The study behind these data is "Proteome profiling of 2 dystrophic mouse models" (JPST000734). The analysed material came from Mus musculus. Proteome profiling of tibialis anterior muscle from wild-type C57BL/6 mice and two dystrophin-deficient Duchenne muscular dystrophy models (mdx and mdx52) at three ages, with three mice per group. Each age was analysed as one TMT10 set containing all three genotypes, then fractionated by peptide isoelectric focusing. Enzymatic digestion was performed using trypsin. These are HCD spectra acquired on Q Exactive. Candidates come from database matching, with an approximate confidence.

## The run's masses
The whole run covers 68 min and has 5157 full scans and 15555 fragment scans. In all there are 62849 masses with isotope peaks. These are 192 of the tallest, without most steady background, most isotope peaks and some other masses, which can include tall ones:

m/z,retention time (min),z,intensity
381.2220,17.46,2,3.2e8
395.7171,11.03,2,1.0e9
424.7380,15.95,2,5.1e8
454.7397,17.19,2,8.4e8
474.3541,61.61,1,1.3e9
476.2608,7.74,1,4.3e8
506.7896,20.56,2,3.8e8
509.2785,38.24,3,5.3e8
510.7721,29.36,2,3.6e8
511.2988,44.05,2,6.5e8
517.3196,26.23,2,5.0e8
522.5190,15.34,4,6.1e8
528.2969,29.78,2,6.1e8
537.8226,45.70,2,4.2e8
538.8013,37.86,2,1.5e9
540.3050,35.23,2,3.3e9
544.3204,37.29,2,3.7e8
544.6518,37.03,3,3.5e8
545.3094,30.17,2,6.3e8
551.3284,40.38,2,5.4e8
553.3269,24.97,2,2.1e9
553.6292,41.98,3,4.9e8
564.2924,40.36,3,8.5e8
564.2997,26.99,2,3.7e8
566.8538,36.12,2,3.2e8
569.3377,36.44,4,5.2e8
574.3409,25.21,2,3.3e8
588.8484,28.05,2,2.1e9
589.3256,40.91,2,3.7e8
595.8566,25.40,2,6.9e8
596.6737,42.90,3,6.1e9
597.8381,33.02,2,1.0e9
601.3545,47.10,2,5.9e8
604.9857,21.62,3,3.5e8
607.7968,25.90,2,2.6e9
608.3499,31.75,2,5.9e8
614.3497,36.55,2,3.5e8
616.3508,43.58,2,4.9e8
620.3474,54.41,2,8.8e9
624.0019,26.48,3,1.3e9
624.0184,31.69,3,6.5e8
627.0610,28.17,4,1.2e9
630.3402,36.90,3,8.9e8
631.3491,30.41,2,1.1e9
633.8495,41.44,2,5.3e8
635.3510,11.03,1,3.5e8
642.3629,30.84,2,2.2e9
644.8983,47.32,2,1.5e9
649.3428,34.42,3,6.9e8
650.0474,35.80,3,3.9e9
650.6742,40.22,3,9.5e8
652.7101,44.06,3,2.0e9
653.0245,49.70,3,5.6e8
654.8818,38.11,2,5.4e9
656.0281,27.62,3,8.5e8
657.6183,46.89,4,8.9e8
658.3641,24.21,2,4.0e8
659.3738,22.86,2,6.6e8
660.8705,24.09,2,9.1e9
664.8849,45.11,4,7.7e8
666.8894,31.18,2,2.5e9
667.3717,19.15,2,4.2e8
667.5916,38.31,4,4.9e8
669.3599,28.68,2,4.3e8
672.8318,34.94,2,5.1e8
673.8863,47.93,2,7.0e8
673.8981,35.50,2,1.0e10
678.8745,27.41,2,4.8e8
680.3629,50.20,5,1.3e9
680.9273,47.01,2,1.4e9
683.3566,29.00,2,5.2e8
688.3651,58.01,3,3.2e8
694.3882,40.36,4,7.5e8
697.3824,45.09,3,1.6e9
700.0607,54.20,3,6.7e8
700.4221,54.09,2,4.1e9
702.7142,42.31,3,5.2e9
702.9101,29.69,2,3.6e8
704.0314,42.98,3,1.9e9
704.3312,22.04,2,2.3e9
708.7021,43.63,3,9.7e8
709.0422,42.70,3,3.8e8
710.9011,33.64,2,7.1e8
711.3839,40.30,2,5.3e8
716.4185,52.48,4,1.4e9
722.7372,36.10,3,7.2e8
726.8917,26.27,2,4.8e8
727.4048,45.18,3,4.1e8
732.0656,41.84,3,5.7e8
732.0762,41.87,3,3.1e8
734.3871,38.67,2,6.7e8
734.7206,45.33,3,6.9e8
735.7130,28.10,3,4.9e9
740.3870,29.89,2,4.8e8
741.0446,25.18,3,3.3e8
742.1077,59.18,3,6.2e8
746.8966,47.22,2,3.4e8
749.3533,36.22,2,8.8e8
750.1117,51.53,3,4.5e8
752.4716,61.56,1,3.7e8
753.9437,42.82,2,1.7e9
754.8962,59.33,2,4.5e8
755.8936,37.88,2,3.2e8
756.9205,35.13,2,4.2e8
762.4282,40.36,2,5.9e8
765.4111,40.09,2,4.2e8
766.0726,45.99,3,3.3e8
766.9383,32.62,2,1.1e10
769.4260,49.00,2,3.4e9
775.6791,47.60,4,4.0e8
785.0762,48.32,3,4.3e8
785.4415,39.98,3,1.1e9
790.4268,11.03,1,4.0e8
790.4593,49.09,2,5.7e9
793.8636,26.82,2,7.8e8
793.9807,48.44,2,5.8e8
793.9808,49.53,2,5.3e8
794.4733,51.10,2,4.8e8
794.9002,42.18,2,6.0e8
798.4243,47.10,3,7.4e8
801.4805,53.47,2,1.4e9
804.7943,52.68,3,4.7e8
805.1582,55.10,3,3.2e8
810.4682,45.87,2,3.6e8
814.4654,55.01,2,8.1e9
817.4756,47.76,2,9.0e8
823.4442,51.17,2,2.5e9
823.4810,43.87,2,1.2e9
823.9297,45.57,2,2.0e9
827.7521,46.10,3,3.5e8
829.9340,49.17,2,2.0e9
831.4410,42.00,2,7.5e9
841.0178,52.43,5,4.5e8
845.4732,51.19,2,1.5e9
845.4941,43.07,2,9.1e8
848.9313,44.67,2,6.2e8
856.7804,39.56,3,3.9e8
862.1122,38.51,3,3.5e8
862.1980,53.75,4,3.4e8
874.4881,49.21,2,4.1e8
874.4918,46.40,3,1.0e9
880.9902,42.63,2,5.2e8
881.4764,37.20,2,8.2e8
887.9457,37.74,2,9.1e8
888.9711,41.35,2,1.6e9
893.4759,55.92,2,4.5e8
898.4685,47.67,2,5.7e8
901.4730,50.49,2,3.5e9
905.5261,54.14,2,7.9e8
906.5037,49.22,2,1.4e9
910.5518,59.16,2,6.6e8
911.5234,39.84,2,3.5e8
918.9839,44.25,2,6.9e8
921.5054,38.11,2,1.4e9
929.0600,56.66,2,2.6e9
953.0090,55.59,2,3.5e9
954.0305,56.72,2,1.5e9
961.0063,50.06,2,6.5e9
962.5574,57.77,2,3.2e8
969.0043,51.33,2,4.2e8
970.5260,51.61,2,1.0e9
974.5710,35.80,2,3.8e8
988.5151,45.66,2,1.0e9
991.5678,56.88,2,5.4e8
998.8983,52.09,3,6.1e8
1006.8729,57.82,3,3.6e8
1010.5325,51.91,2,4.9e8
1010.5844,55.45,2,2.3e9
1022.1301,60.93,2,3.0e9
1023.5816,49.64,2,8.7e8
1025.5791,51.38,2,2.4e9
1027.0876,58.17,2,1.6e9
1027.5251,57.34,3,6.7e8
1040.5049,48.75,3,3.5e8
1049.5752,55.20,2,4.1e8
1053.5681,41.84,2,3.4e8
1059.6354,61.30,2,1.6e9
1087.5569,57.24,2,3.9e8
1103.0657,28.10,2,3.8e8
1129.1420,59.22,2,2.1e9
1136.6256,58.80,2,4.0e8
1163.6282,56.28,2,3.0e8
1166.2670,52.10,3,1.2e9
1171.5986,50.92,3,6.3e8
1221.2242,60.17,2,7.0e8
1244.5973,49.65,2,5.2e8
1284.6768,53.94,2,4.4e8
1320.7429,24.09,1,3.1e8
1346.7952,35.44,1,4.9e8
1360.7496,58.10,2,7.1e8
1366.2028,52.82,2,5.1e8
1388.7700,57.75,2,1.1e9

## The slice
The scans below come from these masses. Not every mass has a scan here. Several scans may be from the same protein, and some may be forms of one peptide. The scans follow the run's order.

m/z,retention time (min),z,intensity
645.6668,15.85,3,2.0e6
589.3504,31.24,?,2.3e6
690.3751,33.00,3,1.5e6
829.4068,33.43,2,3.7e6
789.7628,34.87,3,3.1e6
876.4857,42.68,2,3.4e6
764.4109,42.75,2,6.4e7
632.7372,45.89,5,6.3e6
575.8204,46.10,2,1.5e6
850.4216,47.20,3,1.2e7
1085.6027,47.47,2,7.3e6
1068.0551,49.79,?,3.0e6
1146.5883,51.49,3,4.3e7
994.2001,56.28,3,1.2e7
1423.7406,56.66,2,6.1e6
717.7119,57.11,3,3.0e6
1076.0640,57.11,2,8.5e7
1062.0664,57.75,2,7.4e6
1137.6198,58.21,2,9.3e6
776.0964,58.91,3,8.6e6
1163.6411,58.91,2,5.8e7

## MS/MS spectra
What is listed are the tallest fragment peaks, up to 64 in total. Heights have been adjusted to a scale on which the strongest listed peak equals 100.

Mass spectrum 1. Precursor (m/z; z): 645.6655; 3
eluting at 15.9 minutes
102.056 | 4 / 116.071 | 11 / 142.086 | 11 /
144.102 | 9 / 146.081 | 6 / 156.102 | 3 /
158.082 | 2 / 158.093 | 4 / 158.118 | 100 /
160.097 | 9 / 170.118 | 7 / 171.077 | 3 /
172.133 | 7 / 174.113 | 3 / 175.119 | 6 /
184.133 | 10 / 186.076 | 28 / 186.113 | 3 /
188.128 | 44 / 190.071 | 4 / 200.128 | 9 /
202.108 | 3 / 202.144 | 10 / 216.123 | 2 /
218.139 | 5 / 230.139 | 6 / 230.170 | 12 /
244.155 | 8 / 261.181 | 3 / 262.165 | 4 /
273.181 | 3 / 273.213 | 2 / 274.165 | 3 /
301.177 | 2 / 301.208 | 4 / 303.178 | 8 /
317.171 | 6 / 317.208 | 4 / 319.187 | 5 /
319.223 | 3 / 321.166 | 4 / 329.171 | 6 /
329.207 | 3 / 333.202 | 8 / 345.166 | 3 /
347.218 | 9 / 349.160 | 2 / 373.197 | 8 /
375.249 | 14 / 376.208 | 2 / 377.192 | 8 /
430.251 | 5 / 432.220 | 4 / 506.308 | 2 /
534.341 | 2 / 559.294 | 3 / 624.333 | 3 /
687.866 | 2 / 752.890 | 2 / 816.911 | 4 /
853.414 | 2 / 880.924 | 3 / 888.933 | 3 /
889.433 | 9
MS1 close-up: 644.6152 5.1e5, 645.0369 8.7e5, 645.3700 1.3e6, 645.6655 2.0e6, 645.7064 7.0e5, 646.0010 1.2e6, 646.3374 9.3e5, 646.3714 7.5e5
What each peak is: 230.170: cleaved tag, 303.178: y3, 175.119: y1, 430.251: b2, 102.056: imm E, 158.093: y1-NH3, 301.208: b1, 816.911: b11(2+), 432.220: y4, 624.333: y10(2+), 345.166: y6(2+), 559.294: b3, 273.213: a1, 687.866: b9(2+)
Candidate sequences:
1. [+229.1629]-AEEEGK[+229.1629]GSQEEAGR - fairly high

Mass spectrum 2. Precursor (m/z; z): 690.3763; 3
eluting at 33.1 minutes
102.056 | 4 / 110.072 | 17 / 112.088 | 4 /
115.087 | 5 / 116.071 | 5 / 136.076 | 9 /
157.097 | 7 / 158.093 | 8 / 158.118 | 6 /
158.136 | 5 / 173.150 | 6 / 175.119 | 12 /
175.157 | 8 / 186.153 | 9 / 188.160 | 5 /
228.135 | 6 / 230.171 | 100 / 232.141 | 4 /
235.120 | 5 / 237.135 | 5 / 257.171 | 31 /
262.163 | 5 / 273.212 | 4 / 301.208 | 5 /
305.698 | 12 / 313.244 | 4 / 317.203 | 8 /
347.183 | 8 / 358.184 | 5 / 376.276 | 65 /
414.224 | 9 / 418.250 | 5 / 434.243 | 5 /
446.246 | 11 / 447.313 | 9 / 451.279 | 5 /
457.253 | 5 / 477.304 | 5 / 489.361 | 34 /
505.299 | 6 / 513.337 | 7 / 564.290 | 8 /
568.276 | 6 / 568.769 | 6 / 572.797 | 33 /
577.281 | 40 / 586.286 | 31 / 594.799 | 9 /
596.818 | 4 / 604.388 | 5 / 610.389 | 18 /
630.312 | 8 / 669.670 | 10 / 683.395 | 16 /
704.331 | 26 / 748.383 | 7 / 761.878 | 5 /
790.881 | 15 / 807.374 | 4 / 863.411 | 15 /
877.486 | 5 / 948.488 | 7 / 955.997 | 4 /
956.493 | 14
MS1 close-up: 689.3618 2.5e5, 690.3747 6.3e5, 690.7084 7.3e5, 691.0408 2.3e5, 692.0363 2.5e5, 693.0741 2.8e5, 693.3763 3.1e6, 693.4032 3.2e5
What each peak is: 230.171: cleaved tag, 376.276: y1, 489.361: y2, 704.331: b4, 683.395: y8(2+), 790.881: b10(2+), 446.246: b2, 317.203: b1, 877.486: y6, 604.388: y3, 418.250: a2, 102.056: imm E, 596.818: b6(2+)
Candidate sequences:
1. [+229.1629]-SEE[+14.0157]DMK[+229.1629]GSEDLK[+229.1629] - medium
2. [+229.1629]-SEED[+14.0157]MK[+229.1629]GSEDLK[+229.1629] - very low
The peaks do not settle the modification site.

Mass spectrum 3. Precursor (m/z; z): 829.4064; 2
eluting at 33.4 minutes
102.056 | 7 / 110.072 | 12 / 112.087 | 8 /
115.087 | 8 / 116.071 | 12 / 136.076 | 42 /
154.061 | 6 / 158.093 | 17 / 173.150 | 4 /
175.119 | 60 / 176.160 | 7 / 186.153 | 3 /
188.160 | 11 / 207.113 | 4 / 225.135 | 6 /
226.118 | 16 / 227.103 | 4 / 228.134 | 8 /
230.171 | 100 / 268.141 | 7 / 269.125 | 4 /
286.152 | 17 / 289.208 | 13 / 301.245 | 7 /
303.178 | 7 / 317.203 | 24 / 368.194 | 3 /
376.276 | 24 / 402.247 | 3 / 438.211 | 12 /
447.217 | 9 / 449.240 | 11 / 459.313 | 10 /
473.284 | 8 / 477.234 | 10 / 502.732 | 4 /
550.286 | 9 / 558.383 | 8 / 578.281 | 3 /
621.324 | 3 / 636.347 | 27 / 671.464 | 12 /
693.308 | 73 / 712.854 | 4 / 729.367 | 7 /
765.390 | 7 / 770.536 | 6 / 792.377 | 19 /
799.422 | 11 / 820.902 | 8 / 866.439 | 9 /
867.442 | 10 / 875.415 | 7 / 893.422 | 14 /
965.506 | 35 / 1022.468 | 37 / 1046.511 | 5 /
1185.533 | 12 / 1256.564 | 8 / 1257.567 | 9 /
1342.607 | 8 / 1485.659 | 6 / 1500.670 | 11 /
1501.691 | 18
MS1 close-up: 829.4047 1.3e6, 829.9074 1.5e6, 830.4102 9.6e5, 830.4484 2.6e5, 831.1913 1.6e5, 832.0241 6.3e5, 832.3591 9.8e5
What each peak is: 230.171: cleaved tag, 693.308: b4, 175.119: y1, 136.076: imm Y, 1022.468: b7, 965.506: y8, 636.347: y5, 317.203: b1, 792.377: b5, 286.152: y2-NH3, 158.093: y1-NH3, 893.422: b6, 289.208: a1, 1185.533: b8, 449.240: a2, 477.234: b2, 550.286: a3, 866.439: y7, 1257.567: b9+i, 228.134: internal VQ, 473.284: y4, 112.087: imm R-NH3, 820.902: parent-NH3(2+), 1256.564: b9, 303.178: y2, 102.056: imm E, 875.415: b6-H2O, 765.390: y6, 402.247: y3, 578.281: b3
Candidate sequences:
1. [+229.1629]-SC[+57.0215]TDVTEYAVQR - high

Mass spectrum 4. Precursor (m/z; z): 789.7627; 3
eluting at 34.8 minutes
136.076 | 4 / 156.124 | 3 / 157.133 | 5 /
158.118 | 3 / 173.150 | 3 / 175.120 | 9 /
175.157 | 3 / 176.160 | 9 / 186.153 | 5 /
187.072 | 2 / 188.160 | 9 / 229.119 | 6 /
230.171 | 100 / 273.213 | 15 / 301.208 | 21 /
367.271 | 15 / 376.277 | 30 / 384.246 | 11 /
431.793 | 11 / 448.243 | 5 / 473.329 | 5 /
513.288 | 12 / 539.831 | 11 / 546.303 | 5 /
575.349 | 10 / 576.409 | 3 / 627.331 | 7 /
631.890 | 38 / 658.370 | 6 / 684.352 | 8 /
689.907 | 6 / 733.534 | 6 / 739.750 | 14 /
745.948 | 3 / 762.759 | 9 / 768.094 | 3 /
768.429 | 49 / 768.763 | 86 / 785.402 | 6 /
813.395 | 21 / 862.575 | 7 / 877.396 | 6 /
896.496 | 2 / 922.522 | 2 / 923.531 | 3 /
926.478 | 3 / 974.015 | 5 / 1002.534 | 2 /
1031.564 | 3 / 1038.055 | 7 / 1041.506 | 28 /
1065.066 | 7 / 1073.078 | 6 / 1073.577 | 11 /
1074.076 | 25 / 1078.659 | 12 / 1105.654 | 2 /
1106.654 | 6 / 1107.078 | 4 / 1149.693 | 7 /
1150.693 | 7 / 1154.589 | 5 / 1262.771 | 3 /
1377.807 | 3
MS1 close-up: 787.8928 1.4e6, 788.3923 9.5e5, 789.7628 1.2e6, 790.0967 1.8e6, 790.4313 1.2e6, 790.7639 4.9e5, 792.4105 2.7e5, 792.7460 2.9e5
What each peak is: 230.171: cleaved tag, 768.763: parent-CH4SO(3+)+i, 768.429: parent-CH4SO(3+), 631.890: y7(2+), 376.277: y1, 1041.506: b8-CH4SO, 813.395: b6-CH4SO, 301.208: b1, 273.213: a1, 367.271: y2(2+), 513.288: b3-CH4SO, 1078.659: y5, 431.793: y3(2+), 539.831: y5(2+), 384.246: b2-CH4SO, 575.349: y6(2+), 684.352: b5-CH4SO, 1150.693: y6+i, 627.331: b4-CH4SO, 1149.693: y6, 862.575: y3, 877.396: b6, 733.534: y2, 448.243: b2, 1154.589: b9-CH4SO, 926.478: b7-CH4SO, 745.948: y9(2+), 1377.807: y8, 1262.771: y7
Candidate sequences:
1. [+229.1629]-AM[+15.9949]ENGEIDLASEEK[+229.1629]K[+229.1629] - high

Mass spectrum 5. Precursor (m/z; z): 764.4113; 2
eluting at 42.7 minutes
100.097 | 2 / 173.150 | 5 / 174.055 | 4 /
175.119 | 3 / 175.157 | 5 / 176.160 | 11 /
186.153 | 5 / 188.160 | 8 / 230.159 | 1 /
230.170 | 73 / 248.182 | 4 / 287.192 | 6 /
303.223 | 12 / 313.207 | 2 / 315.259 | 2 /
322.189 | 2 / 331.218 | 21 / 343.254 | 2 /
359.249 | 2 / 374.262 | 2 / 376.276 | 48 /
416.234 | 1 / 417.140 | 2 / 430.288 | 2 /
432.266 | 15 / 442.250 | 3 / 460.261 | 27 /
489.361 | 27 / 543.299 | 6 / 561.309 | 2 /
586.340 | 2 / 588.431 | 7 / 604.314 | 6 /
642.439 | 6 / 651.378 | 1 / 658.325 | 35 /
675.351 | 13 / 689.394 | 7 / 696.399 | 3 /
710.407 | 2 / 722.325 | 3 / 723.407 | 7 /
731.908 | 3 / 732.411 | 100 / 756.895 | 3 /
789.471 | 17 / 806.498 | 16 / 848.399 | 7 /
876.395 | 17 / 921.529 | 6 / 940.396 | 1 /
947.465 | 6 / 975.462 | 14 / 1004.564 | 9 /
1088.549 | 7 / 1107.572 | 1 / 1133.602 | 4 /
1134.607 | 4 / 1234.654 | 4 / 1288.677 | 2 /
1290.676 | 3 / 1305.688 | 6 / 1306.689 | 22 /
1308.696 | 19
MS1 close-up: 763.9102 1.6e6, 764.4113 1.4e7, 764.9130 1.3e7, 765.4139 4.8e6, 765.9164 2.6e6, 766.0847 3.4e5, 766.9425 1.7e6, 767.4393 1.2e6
What each peak is: 732.411: parent-CH4SO(2+), 230.170: cleaved tag, 376.276: y1, 658.325: b4-CH4SO, 489.361: y2, 460.261: b2, 331.218: b1, 789.471: y4-NH3, 876.395: b5-CH4SO, 806.498: y4, 432.266: a2, 975.462: b6-CH4SO, 303.223: a1, 1004.564: y6-CH4SO, 1088.549: b7-CH4SO, 588.431: y3, 543.299: b3-CH4SO, 921.529: y5, 1134.607: y7-CH4SO+i, 1133.602: y7-CH4SO, 722.325: b4, 442.250: b2-H2O, 359.249: y1-NH3, 940.396: b5
Candidate sequences:
1. [+229.1629]-TEM[+15.9949]DW[+31.9898]VLK[+229.1629] - fairly high

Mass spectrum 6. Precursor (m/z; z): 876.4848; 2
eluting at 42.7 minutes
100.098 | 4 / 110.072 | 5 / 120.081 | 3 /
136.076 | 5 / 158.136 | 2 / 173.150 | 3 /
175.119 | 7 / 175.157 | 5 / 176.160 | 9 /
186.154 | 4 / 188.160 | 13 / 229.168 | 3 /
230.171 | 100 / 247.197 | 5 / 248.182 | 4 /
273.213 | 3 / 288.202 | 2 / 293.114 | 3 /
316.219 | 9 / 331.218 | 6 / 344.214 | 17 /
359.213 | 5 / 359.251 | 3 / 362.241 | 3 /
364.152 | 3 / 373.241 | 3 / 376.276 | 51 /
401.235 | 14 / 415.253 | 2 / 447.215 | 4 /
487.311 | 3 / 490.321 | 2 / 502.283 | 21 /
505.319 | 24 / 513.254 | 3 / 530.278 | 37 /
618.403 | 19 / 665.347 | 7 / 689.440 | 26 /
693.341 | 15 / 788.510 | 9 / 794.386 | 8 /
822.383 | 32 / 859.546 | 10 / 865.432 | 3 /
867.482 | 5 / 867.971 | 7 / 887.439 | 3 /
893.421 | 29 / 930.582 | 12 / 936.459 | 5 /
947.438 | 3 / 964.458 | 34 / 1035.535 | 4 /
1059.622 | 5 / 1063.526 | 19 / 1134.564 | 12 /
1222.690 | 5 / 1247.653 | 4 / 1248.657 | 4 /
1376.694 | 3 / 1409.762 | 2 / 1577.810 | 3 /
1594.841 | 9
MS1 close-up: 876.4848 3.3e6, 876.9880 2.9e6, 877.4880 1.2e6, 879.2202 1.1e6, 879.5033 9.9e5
What each peak is: 230.171: cleaved tag, 376.276: y1, 530.278: b3, 964.458: b7, 822.383: b5, 893.421: b6, 689.440: y4, 505.319: y2, 502.283: a3, 618.403: y3, 1063.526: b8, 344.214: b1, 693.341: b4, 401.235: b2, 930.582: y7, 1134.564: b9, 859.546: y6, 788.510: y5, 316.219: a1, 794.386: a5, 665.347: a4, 867.971: parent-NH3(2+), 1222.690: y9, 867.482: parent-H2O(2+), 1059.622: y8, 936.459: a7, 136.076: imm Y, 1248.657: b10+i, 1247.653: b10, 1035.535: a8, 1376.694: b11, 865.432: a6, 513.254: b3-NH3, 487.311: y2-H2O, 359.251: y1-NH3, 947.438: b7-NH3, 373.241: a2, 293.114: internal EY, 364.152: internal YEA
Candidate sequences:
1. [+229.1629]-NGEYEAAVALEK[+229.1629] - high

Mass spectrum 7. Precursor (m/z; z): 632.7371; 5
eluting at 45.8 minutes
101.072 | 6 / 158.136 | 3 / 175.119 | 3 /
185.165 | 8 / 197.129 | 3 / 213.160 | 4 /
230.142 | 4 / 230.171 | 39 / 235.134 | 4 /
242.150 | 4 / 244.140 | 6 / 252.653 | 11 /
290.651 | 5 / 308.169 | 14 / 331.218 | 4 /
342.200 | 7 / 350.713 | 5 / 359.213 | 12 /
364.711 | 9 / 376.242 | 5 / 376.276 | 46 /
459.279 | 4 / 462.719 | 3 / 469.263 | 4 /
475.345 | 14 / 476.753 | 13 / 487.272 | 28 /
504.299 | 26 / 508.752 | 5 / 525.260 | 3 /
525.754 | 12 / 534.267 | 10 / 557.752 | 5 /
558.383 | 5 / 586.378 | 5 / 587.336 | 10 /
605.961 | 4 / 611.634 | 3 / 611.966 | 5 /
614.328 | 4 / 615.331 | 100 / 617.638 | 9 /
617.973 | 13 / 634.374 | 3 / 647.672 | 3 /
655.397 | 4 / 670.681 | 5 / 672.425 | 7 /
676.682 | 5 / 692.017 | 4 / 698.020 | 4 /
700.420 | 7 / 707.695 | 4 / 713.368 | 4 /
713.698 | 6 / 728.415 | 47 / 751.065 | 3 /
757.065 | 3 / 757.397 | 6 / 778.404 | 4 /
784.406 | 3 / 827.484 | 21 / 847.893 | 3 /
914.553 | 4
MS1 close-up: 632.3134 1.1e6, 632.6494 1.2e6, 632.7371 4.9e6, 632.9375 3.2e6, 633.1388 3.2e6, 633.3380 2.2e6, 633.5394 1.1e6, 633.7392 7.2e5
What each peak is: 615.331: b3, 728.415: b4, 376.276: y1, 230.171: cleaved tag, 487.272: b2, 827.484: b5, 475.345: y2, 476.753: y6-CH4SO(2+), 359.213: b1, 587.336: a3, 185.165: internal IV-CO, 672.425: y4-CH4SO, 700.420: a4, 101.072: imm Q, 558.383: y3-CH4SO, 557.752: y7-NH3(2+), 508.752: y6(2+), 698.020: y15(3+), 469.263: b2-H2O, 242.150: internal QI, 778.404: y17(3+), 331.218: a1, 459.279: a2, 213.160: internal IV
Candidate sequences:
1. [+229.1629]-EQQIVIQSSGGLSK[+229.1629]DDIENM[+15.9949]VK[+229.1629], carrying a calcium ion in place of two protons (+37.947 Da) at an undetermined site - low

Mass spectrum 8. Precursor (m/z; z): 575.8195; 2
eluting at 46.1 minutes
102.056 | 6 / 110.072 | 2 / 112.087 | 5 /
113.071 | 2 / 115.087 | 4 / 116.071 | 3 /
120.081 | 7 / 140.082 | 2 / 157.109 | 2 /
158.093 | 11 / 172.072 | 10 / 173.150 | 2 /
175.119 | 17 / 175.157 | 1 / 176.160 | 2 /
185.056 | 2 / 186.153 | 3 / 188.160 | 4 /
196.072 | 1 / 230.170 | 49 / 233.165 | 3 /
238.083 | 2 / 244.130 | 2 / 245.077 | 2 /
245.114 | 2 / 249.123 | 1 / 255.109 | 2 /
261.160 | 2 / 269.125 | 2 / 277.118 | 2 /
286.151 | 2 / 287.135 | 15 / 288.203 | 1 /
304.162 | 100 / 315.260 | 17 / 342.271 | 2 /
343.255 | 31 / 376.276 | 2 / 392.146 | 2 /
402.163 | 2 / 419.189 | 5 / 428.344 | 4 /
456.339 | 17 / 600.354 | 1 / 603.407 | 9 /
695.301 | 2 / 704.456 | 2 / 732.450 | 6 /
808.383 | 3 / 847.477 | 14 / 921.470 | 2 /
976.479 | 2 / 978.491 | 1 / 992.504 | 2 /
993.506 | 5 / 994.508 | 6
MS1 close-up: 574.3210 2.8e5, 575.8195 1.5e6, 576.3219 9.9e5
What each peak is: no ion series assigned
Candidate sequences: no confident match

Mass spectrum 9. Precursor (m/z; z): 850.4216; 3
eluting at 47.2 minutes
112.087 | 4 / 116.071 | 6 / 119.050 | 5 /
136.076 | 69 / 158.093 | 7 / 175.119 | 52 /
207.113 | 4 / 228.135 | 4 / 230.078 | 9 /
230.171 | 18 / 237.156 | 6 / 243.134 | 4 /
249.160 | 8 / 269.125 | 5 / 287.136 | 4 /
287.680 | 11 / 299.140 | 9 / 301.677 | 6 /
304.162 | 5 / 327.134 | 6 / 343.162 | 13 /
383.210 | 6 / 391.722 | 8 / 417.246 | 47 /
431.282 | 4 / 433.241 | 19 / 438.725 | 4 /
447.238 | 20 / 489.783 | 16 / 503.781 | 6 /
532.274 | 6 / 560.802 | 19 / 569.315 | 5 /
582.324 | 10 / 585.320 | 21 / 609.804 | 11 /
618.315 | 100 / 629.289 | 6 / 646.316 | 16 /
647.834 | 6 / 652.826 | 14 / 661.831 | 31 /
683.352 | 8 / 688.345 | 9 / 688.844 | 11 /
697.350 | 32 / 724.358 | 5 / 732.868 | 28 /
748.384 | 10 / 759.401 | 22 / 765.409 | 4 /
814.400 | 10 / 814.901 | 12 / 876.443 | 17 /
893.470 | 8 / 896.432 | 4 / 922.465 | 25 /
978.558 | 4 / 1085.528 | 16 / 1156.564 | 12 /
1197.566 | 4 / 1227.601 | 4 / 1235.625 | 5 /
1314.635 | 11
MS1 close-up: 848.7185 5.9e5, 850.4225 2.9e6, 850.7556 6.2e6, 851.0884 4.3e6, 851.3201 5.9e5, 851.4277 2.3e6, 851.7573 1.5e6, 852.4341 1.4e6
What each peak is: 618.315: b8(2+), 136.076: imm Y, 175.119: y1, 417.246: y3, 697.350: b10(2+), 661.831: b9(2+), 732.868: b11(2+), 922.465: y7, 759.401: y6, 585.320: b3-NH3, 447.238: b5(2+), 560.802: b7(2+), 230.171: cleaved tag, 876.443: b5-NH3, 646.316: y5, 1085.528: y8, 652.826: b9-H2O(2+), 343.162: internal LND, 1156.564: y9, 814.901: b12(2+)+i, 688.844: b10-NH3(2+), 609.804: b8-NH3(2+), 1314.635: y11, 748.384: b4-NH3, 814.400: b12(2+), 688.345: b10-H2O(2+), 299.140: internal YY-CO, 230.078: internal ND, 893.470: b5, 158.093: y1-NH3, 301.677: b3(2+), 237.156: b2(2+), 503.781: b6(2+), 629.289: y5-NH3, 383.210: b4(2+), 532.274: y4, 327.134: internal YY, 1235.625: b8, 304.162: y2, 724.358: b11-NH3(2+), 1227.601: y10, 228.135: internal LN, 765.409: b4, 438.725: b5-NH3(2+), 112.087: imm R-NH3, 287.136: y2-NH3, 243.134: internal LE
Candidate sequences:
1. [+229.1629]-SREYQLNDSAAYYLNDLER - high

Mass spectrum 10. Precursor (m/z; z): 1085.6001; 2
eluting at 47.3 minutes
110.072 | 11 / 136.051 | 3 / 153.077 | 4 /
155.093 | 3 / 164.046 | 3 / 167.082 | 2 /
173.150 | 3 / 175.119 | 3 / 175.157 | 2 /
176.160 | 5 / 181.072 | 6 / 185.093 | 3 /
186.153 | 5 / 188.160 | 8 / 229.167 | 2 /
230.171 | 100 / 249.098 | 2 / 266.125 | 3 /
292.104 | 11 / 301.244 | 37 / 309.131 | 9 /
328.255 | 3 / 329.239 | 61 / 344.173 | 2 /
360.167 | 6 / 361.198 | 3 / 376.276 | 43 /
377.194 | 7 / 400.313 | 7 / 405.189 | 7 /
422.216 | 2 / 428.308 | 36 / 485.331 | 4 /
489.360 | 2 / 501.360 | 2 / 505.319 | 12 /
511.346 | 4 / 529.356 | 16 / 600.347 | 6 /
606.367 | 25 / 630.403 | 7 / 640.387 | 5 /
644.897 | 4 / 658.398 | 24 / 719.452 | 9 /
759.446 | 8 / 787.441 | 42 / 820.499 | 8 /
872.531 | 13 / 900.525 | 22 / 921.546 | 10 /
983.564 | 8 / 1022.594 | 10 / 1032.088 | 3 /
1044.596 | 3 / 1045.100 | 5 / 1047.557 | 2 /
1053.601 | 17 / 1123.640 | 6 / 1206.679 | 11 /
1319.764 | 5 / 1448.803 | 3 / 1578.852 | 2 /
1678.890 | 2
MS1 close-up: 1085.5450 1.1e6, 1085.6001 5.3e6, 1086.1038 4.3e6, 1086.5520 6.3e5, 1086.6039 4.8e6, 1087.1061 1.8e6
What each peak is: 230.171: cleaved tag, 329.239: b1, 376.276: y1, 787.441: b5, 301.244: a1, 428.308: b2, 606.367: y3, 658.398: b4, 900.525: b6, 1053.601: parent-CH4SO(2+), 529.356: b3, 872.531: a6, 505.319: y2, 1206.679: y9-CH4SO, 1022.594: y7, 921.546: y6, 719.452: y4, 983.564: b7-CH4SO, 820.499: y5, 759.446: a5, 400.313: a2, 630.403: a4, 1123.640: y8, 640.387: b4-H2O, 1319.764: y10-CH4SO, 511.346: b3-H2O, 1448.803: y11-CH4SO, 1047.557: b7, 1678.890: y13-CH4SO, 501.360: a3
Candidate sequences:
1. [+229.1629]-VVTEEIM[+15.9949]TTTTITEK[+229.1629] - high

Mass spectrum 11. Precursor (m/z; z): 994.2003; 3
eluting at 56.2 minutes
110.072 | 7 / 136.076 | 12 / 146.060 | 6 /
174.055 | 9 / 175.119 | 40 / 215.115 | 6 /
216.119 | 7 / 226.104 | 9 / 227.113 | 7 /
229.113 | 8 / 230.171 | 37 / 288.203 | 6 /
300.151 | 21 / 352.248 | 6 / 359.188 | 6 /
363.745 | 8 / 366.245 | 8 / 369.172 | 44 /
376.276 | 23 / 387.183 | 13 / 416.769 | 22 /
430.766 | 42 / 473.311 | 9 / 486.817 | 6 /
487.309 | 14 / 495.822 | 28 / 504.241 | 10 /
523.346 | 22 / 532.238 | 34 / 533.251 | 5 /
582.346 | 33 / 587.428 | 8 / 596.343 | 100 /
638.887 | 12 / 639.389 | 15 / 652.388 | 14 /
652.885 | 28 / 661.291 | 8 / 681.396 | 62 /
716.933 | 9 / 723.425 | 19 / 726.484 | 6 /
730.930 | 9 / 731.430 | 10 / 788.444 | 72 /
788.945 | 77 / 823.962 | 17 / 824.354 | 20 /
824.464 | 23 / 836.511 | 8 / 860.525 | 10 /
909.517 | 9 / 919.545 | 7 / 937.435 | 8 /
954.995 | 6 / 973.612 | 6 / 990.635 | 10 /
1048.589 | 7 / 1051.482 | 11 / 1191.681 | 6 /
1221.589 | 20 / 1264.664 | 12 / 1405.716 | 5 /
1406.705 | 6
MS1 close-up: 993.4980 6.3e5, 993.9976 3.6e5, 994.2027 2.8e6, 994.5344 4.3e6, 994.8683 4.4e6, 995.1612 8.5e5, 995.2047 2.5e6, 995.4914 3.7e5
What each peak is: 596.343: b6(2+), 788.945: b10(2+)+i, 788.444: b10(2+), 681.396: b8(2+), 430.766: b4(2+), 175.119: y1, 230.171: cleaved tag, 652.885: b7(2+), 824.464: b11(2+)+i, 1221.589: y10, 824.354: y6, 823.962: b11(2+), 487.309: b5(2+), 136.076: imm Y, 1051.482: y8, 860.525: b4, 731.430: b9(2+)+i, 730.930: b9(2+), 661.291: y5, 366.245: b3(2+), 587.428: b1, 937.435: y7, 1191.681: b6, 973.612: b5, 1405.716: y12
Candidate sequences:
1. [+229.1629]-K[+229.1629]GSELW[+31.9898]LGVDALGLNIYEQNDR - fairly high

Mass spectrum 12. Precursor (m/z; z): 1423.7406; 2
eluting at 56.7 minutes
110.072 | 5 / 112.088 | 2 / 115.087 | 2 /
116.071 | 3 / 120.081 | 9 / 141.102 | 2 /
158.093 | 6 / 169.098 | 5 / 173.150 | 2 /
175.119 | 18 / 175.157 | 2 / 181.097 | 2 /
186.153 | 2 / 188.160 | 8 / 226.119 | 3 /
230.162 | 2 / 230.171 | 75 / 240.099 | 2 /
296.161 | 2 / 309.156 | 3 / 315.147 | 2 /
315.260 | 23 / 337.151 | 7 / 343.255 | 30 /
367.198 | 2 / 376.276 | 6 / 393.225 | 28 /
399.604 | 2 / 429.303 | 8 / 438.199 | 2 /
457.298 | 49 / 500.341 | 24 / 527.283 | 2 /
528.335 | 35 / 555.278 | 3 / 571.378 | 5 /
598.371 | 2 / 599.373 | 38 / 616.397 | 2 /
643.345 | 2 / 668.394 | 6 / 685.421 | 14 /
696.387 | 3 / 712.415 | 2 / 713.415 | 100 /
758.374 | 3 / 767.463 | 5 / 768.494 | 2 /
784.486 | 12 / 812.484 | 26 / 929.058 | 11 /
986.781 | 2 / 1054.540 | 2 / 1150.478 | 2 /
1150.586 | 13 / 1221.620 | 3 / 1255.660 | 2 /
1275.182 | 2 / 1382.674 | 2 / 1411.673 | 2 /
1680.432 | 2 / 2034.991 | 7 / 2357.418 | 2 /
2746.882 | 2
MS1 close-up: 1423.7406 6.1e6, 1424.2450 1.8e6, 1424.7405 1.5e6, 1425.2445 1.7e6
What each peak is: 713.415: b5, 230.171: cleaved tag, 457.298: b2, 599.373: b4, 528.335: b3, 343.255: b1, 393.225: y3, 812.484: b6, 500.341: a3, 315.260: a1, 175.119: y1, 685.421: a5, 1150.586: y10, 784.486: a6, 120.081: imm F, 429.303: a2, 2034.991: y19, 158.093: y1-NH3, 571.378: a4, 169.098: internal PA, 226.119: internal PAG, 1221.620: y11, 696.387: b5-NH3, 555.278: internal PAGTEV, 141.102: internal PA-CO, 296.161: internal PPT, 112.088: imm R-NH3, 643.345: internal PPTAYI, 367.198: internal APPT
Candidate sequences:
1. [+229.1629]-LNAANVPAGTEVVC[+57.0215]APPTAYIDFAR - fairly high

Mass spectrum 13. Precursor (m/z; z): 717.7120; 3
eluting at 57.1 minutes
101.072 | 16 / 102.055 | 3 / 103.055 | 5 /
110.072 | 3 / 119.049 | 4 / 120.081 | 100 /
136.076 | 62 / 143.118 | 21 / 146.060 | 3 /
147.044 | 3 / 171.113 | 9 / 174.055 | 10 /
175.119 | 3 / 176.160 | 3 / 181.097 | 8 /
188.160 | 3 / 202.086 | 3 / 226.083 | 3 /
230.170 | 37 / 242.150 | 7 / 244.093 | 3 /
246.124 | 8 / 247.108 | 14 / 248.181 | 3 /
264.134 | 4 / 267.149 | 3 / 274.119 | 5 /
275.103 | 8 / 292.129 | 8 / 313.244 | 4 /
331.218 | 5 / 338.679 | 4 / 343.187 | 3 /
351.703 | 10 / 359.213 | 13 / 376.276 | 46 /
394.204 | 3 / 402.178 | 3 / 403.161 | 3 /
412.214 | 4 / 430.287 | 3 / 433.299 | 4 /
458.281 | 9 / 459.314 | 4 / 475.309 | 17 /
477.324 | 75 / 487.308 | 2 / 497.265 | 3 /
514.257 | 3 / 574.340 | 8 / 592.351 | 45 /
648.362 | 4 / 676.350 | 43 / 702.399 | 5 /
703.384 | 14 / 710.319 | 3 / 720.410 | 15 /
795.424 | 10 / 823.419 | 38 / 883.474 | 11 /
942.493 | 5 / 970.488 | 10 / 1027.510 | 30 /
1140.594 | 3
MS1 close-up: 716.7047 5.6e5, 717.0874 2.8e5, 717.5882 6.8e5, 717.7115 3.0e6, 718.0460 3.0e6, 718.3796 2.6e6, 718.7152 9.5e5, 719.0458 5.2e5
What each peak is: 120.081: imm F, 477.324: y2, 136.076: imm Y, 376.276: y1, 592.351: y3, 676.350: b3, 823.419: b4, 230.170: cleaved tag, 1027.510: b6, 143.118: internal GL-CO, 101.072: imm Q, 720.410: y4, 703.384: y4-NH3, 359.213: b1, 883.474: y5, 795.424: a4, 351.703: y4-H2O(2+), 970.488: b5, 171.113: internal GL, 458.281: b2, 574.340: y3-H2O, 292.129: internal QY, 242.150: internal LQ, 702.399: y4-H2O, 942.493: a5, 331.218: a1, 648.362: a3, 264.134: internal QY-CO, 459.314: y2-H2O, 102.055: imm E, 430.287: a2, 497.265: y6-H2O(2+), 244.093: internal QD, 1140.594: b7
Candidate sequences:
1. [+229.1629]-EVW[+31.9898]FFGLQYQDTK[+229.1629] - fairly high

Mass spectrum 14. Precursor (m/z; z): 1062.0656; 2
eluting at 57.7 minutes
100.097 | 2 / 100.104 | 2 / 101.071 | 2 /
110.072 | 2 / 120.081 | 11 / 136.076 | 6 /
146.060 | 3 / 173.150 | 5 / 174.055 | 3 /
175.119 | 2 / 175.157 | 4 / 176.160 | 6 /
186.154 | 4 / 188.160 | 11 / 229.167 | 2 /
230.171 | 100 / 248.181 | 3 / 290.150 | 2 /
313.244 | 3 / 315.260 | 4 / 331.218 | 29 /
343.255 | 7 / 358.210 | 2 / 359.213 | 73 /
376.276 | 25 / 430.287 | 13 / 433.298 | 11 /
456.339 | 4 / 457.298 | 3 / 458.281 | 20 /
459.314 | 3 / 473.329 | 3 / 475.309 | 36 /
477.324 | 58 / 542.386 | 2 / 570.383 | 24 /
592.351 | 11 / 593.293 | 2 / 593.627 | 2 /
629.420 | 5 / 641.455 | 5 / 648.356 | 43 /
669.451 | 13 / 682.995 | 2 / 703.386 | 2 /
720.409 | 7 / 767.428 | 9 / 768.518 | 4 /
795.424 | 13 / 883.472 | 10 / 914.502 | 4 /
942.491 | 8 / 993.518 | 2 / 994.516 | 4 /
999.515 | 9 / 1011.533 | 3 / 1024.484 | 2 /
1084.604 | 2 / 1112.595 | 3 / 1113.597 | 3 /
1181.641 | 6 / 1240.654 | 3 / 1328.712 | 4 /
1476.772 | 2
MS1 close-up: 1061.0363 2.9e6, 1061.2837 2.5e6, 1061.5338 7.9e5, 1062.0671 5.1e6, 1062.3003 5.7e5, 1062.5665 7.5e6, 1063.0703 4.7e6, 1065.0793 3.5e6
Against scan 13, this peptide measures about 28.00 Da lighter. Recurring here: scan 13's b1, b2, y1, y2, y3, y4 and y5. Moved by the same mass: scan 13's b3 to 648.356, b4 to 795.424, b5 to 942.491, b6 to 999.515, b7 to 1112.595.
What each peak is: 230.171: cleaved tag, 359.213: b1, 477.324: y2, 648.356: b3, 331.218: a1, 376.276: y1, 458.281: b2, 795.424: b4, 430.287: a2, 592.351: y3, 120.081: imm F, 883.472: y5, 999.515: b6, 767.428: a4, 942.491: b5, 720.409: y4, 136.076: imm Y, 1181.641: y8, 914.502: a5, 1328.712: y9, 459.314: y2-H2O, 1113.597: b7+i, 1240.654: b8, 1011.533: y6, 1112.595: b7, 1084.604: a7, 101.071: imm Q, 290.150: internal VW[+3.9949], 993.518: y6-H2O, 703.386: y4-NH3
Candidate sequences:
1. [+229.1629]-EVW[+3.9949]FFGLQYQDTK[+229.1629] - fairly high

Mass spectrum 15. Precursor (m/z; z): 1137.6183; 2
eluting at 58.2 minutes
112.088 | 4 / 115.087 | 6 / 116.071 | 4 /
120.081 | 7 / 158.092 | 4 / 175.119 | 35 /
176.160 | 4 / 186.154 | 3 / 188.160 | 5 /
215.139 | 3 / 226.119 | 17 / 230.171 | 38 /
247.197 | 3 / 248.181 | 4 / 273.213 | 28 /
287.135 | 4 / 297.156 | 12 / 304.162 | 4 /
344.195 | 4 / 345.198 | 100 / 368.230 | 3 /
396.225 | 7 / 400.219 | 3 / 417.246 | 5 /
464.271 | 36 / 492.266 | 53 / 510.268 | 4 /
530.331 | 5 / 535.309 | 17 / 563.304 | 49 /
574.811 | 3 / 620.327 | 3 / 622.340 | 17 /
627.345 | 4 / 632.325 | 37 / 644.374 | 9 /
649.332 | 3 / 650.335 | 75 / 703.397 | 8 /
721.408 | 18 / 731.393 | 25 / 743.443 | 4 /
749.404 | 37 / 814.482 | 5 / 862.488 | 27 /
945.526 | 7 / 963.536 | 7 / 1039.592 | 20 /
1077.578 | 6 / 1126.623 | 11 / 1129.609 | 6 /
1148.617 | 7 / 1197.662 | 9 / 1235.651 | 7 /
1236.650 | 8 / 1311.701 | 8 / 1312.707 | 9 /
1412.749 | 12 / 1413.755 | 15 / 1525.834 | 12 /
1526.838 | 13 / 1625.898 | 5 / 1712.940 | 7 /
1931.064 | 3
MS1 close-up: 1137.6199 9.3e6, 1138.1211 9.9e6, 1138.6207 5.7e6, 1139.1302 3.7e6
What each peak is: 345.198: b1, 650.335: b4, 492.266: b2, 563.304: b3, 230.171: cleaved tag, 749.404: b5, 632.325: b4-H2O, 464.271: a2, 175.119: y1, 862.488: b6, 731.393: b5-H2O, 1039.592: y9, 721.408: a5, 226.119: internal PQ, 535.309: a3, 622.340: a4, 1413.755: y13+i, 1526.838: y14+i, 1525.834: y14, 297.156: internal PQA, 1412.749: y13, 1126.623: y10, 1312.707: y12+i, 644.374: y5, 1197.662: y11, 1236.650: b10+i, 1311.701: y12, 963.536: b7, 396.225: internal PQAV, 1148.617: b9, 120.081: imm F, 945.526: b7-H2O, 1235.651: b10, 1077.578: b8, 814.482: y7, 417.246: y3, 530.331: y4, 743.443: y6, 304.162: y2, 627.345: y5-NH3, 158.092: y1-NH3, 510.268: internal PQAVN, 287.135: y2-NH3, 112.088: imm R-NH3, 400.219: y3-NH3, 215.139: internal LT
Candidate sequences:
1. [+229.1629]-DFASVLTNASPQAVNLLER - high

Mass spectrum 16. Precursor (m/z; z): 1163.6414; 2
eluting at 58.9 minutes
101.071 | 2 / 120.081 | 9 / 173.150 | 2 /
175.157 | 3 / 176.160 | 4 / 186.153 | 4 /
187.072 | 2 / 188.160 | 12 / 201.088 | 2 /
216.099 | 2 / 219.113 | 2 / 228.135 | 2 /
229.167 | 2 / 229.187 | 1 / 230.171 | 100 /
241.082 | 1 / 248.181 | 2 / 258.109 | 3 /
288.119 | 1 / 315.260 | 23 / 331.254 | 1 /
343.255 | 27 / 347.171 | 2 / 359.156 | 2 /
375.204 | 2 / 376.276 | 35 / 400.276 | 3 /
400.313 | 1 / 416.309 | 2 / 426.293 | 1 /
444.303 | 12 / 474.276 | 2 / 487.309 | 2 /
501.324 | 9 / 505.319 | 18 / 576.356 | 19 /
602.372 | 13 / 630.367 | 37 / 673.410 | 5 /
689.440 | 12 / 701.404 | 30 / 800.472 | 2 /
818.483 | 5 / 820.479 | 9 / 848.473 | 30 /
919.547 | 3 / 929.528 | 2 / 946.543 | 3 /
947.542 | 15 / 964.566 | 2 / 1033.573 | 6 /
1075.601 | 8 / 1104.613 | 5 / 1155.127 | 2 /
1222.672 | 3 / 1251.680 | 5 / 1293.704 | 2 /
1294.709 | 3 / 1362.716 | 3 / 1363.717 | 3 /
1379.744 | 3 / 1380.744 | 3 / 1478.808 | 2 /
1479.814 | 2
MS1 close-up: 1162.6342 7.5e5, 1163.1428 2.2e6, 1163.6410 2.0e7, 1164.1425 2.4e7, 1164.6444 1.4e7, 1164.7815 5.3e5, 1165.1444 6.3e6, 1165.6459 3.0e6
What each peak is: 230.171: cleaved tag, 630.367: b4, 376.276: y1, 701.404: b5, 848.473: b6, 343.255: b1, 315.260: a1, 576.356: y3, 505.319: y2, 947.542: b7, 602.372: a4, 444.303: b2, 689.440: y4, 501.324: b3, 120.081: imm F, 820.479: a6, 1075.601: b8, 1033.573: y7, 818.483: y5, 673.410: a5, 1251.680: y9, 1104.613: y8, 1380.744: b11, 258.109: internal QE, 1379.744: y10, 919.547: a7, 1363.717: b11-NH3, 1222.672: b9, 1294.709: b10+i, 1362.716: b11-H2O, 946.543: y6, 1479.814: y11+i, 1293.704: b10, 1478.808: y11, 487.309: y2-H2O, 228.135: internal VQ, 201.088: internal EA, 347.171: internal QFA, 929.528: b7-H2O, 216.099: internal SQ, 1155.127: parent-NH3(2+), 187.072: internal GE, 359.156: internal TGEA, 101.071: imm Q, 800.472: y5-H2O, 219.113: internal AF, 375.204: internal FVQ, 416.309: a2, 426.293: b2-H2O, 288.119: internal TGE
Candidate sequences:
1. [+229.1629]-ITGEAFVQFASQELAEK[+229.1629] - high

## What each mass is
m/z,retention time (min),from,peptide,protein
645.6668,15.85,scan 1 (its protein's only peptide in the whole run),[+229.1629]-AEEEGK[+229.1629]GSQEEAGR,Pagr1a (rests on one peptide)
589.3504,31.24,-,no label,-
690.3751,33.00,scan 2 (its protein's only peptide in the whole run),[+229.1629]-SEE[+14.0157]DMK[+229.1629]GSEDLK[+229.1629] (site uncertain),Mb (rests on one peptide)
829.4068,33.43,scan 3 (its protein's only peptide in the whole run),[+229.1629]-SC[+57.0215]TDVTEYAVQR,Triobp (rests on one peptide)
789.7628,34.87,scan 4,[+229.1629]-AM[+15.9949]ENGEIDLASEEK[+229.1629]K[+229.1629],Osbpl1a
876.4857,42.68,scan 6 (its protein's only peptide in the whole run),[+229.1629]-NGEYEAAVALEK[+229.1629],Ankrd1 (rests on one peptide)
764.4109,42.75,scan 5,[+229.1629]-TEM[+15.9949]DW[+31.9898]VLK[+229.1629],Hnrnpf
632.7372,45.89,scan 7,"[+229.1629]-EQQIVIQSSGGLSK[+229.1629]DDIENM[+15.9949]VK[+229.1629] and a calcium ion in place of two protons (+37.947 Da), position not fixed by the fragments (only a guess)","Hspa9, if the peptide is right"
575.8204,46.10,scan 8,no label,-
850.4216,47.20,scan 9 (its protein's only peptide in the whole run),[+229.1629]-SREYQLNDSAAYYLNDLER,Gnai2 (rests on one peptide)
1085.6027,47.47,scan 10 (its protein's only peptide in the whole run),[+229.1629]-VVTEEIM[+15.9949]TTTTITEK[+229.1629],Ank3 (rests on one peptide)
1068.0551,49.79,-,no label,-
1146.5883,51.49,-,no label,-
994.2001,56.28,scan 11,[+229.1629]-K[+229.1629]GSELW[+31.9898]LGVDALGLNIYEQNDR,Msn
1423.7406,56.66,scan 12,[+229.1629]-LNAANVPAGTEVVC[+57.0215]APPTAYIDFAR,Tpi1
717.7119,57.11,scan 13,[+229.1629]-EVW[+31.9898]FFGLQYQDTK[+229.1629],Msn
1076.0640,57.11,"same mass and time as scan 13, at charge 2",[+229.1629]-EVW[+31.9898]FFGLQYQDTK[+229.1629],Msn
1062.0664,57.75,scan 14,[+229.1629]-EVW[+3.9949]FFGLQYQDTK[+229.1629],Msn
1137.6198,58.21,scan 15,[+229.1629]-DFASVLTNASPQAVNLLER,Mapk12
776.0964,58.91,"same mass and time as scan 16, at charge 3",[+229.1629]-ITGEAFVQFASQELAEK[+229.1629],Hnrnpf
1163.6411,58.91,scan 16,[+229.1629]-ITGEAFVQFASQELAEK[+229.1629],Hnrnpf

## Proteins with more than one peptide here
- Scans 5 and 16: 2 peptides of Heterogeneous nuclear ribonucleoprotein F (Hnrnpf, Q9Z2X1). These scans cover residues 91-98 and 151-167 of its 415 residues.
- Scans 11, 13 and 14: 2 peptides of Moesin (Msn, P26041). These scans cover residues 41-53 and 212-233 of its 577 residues.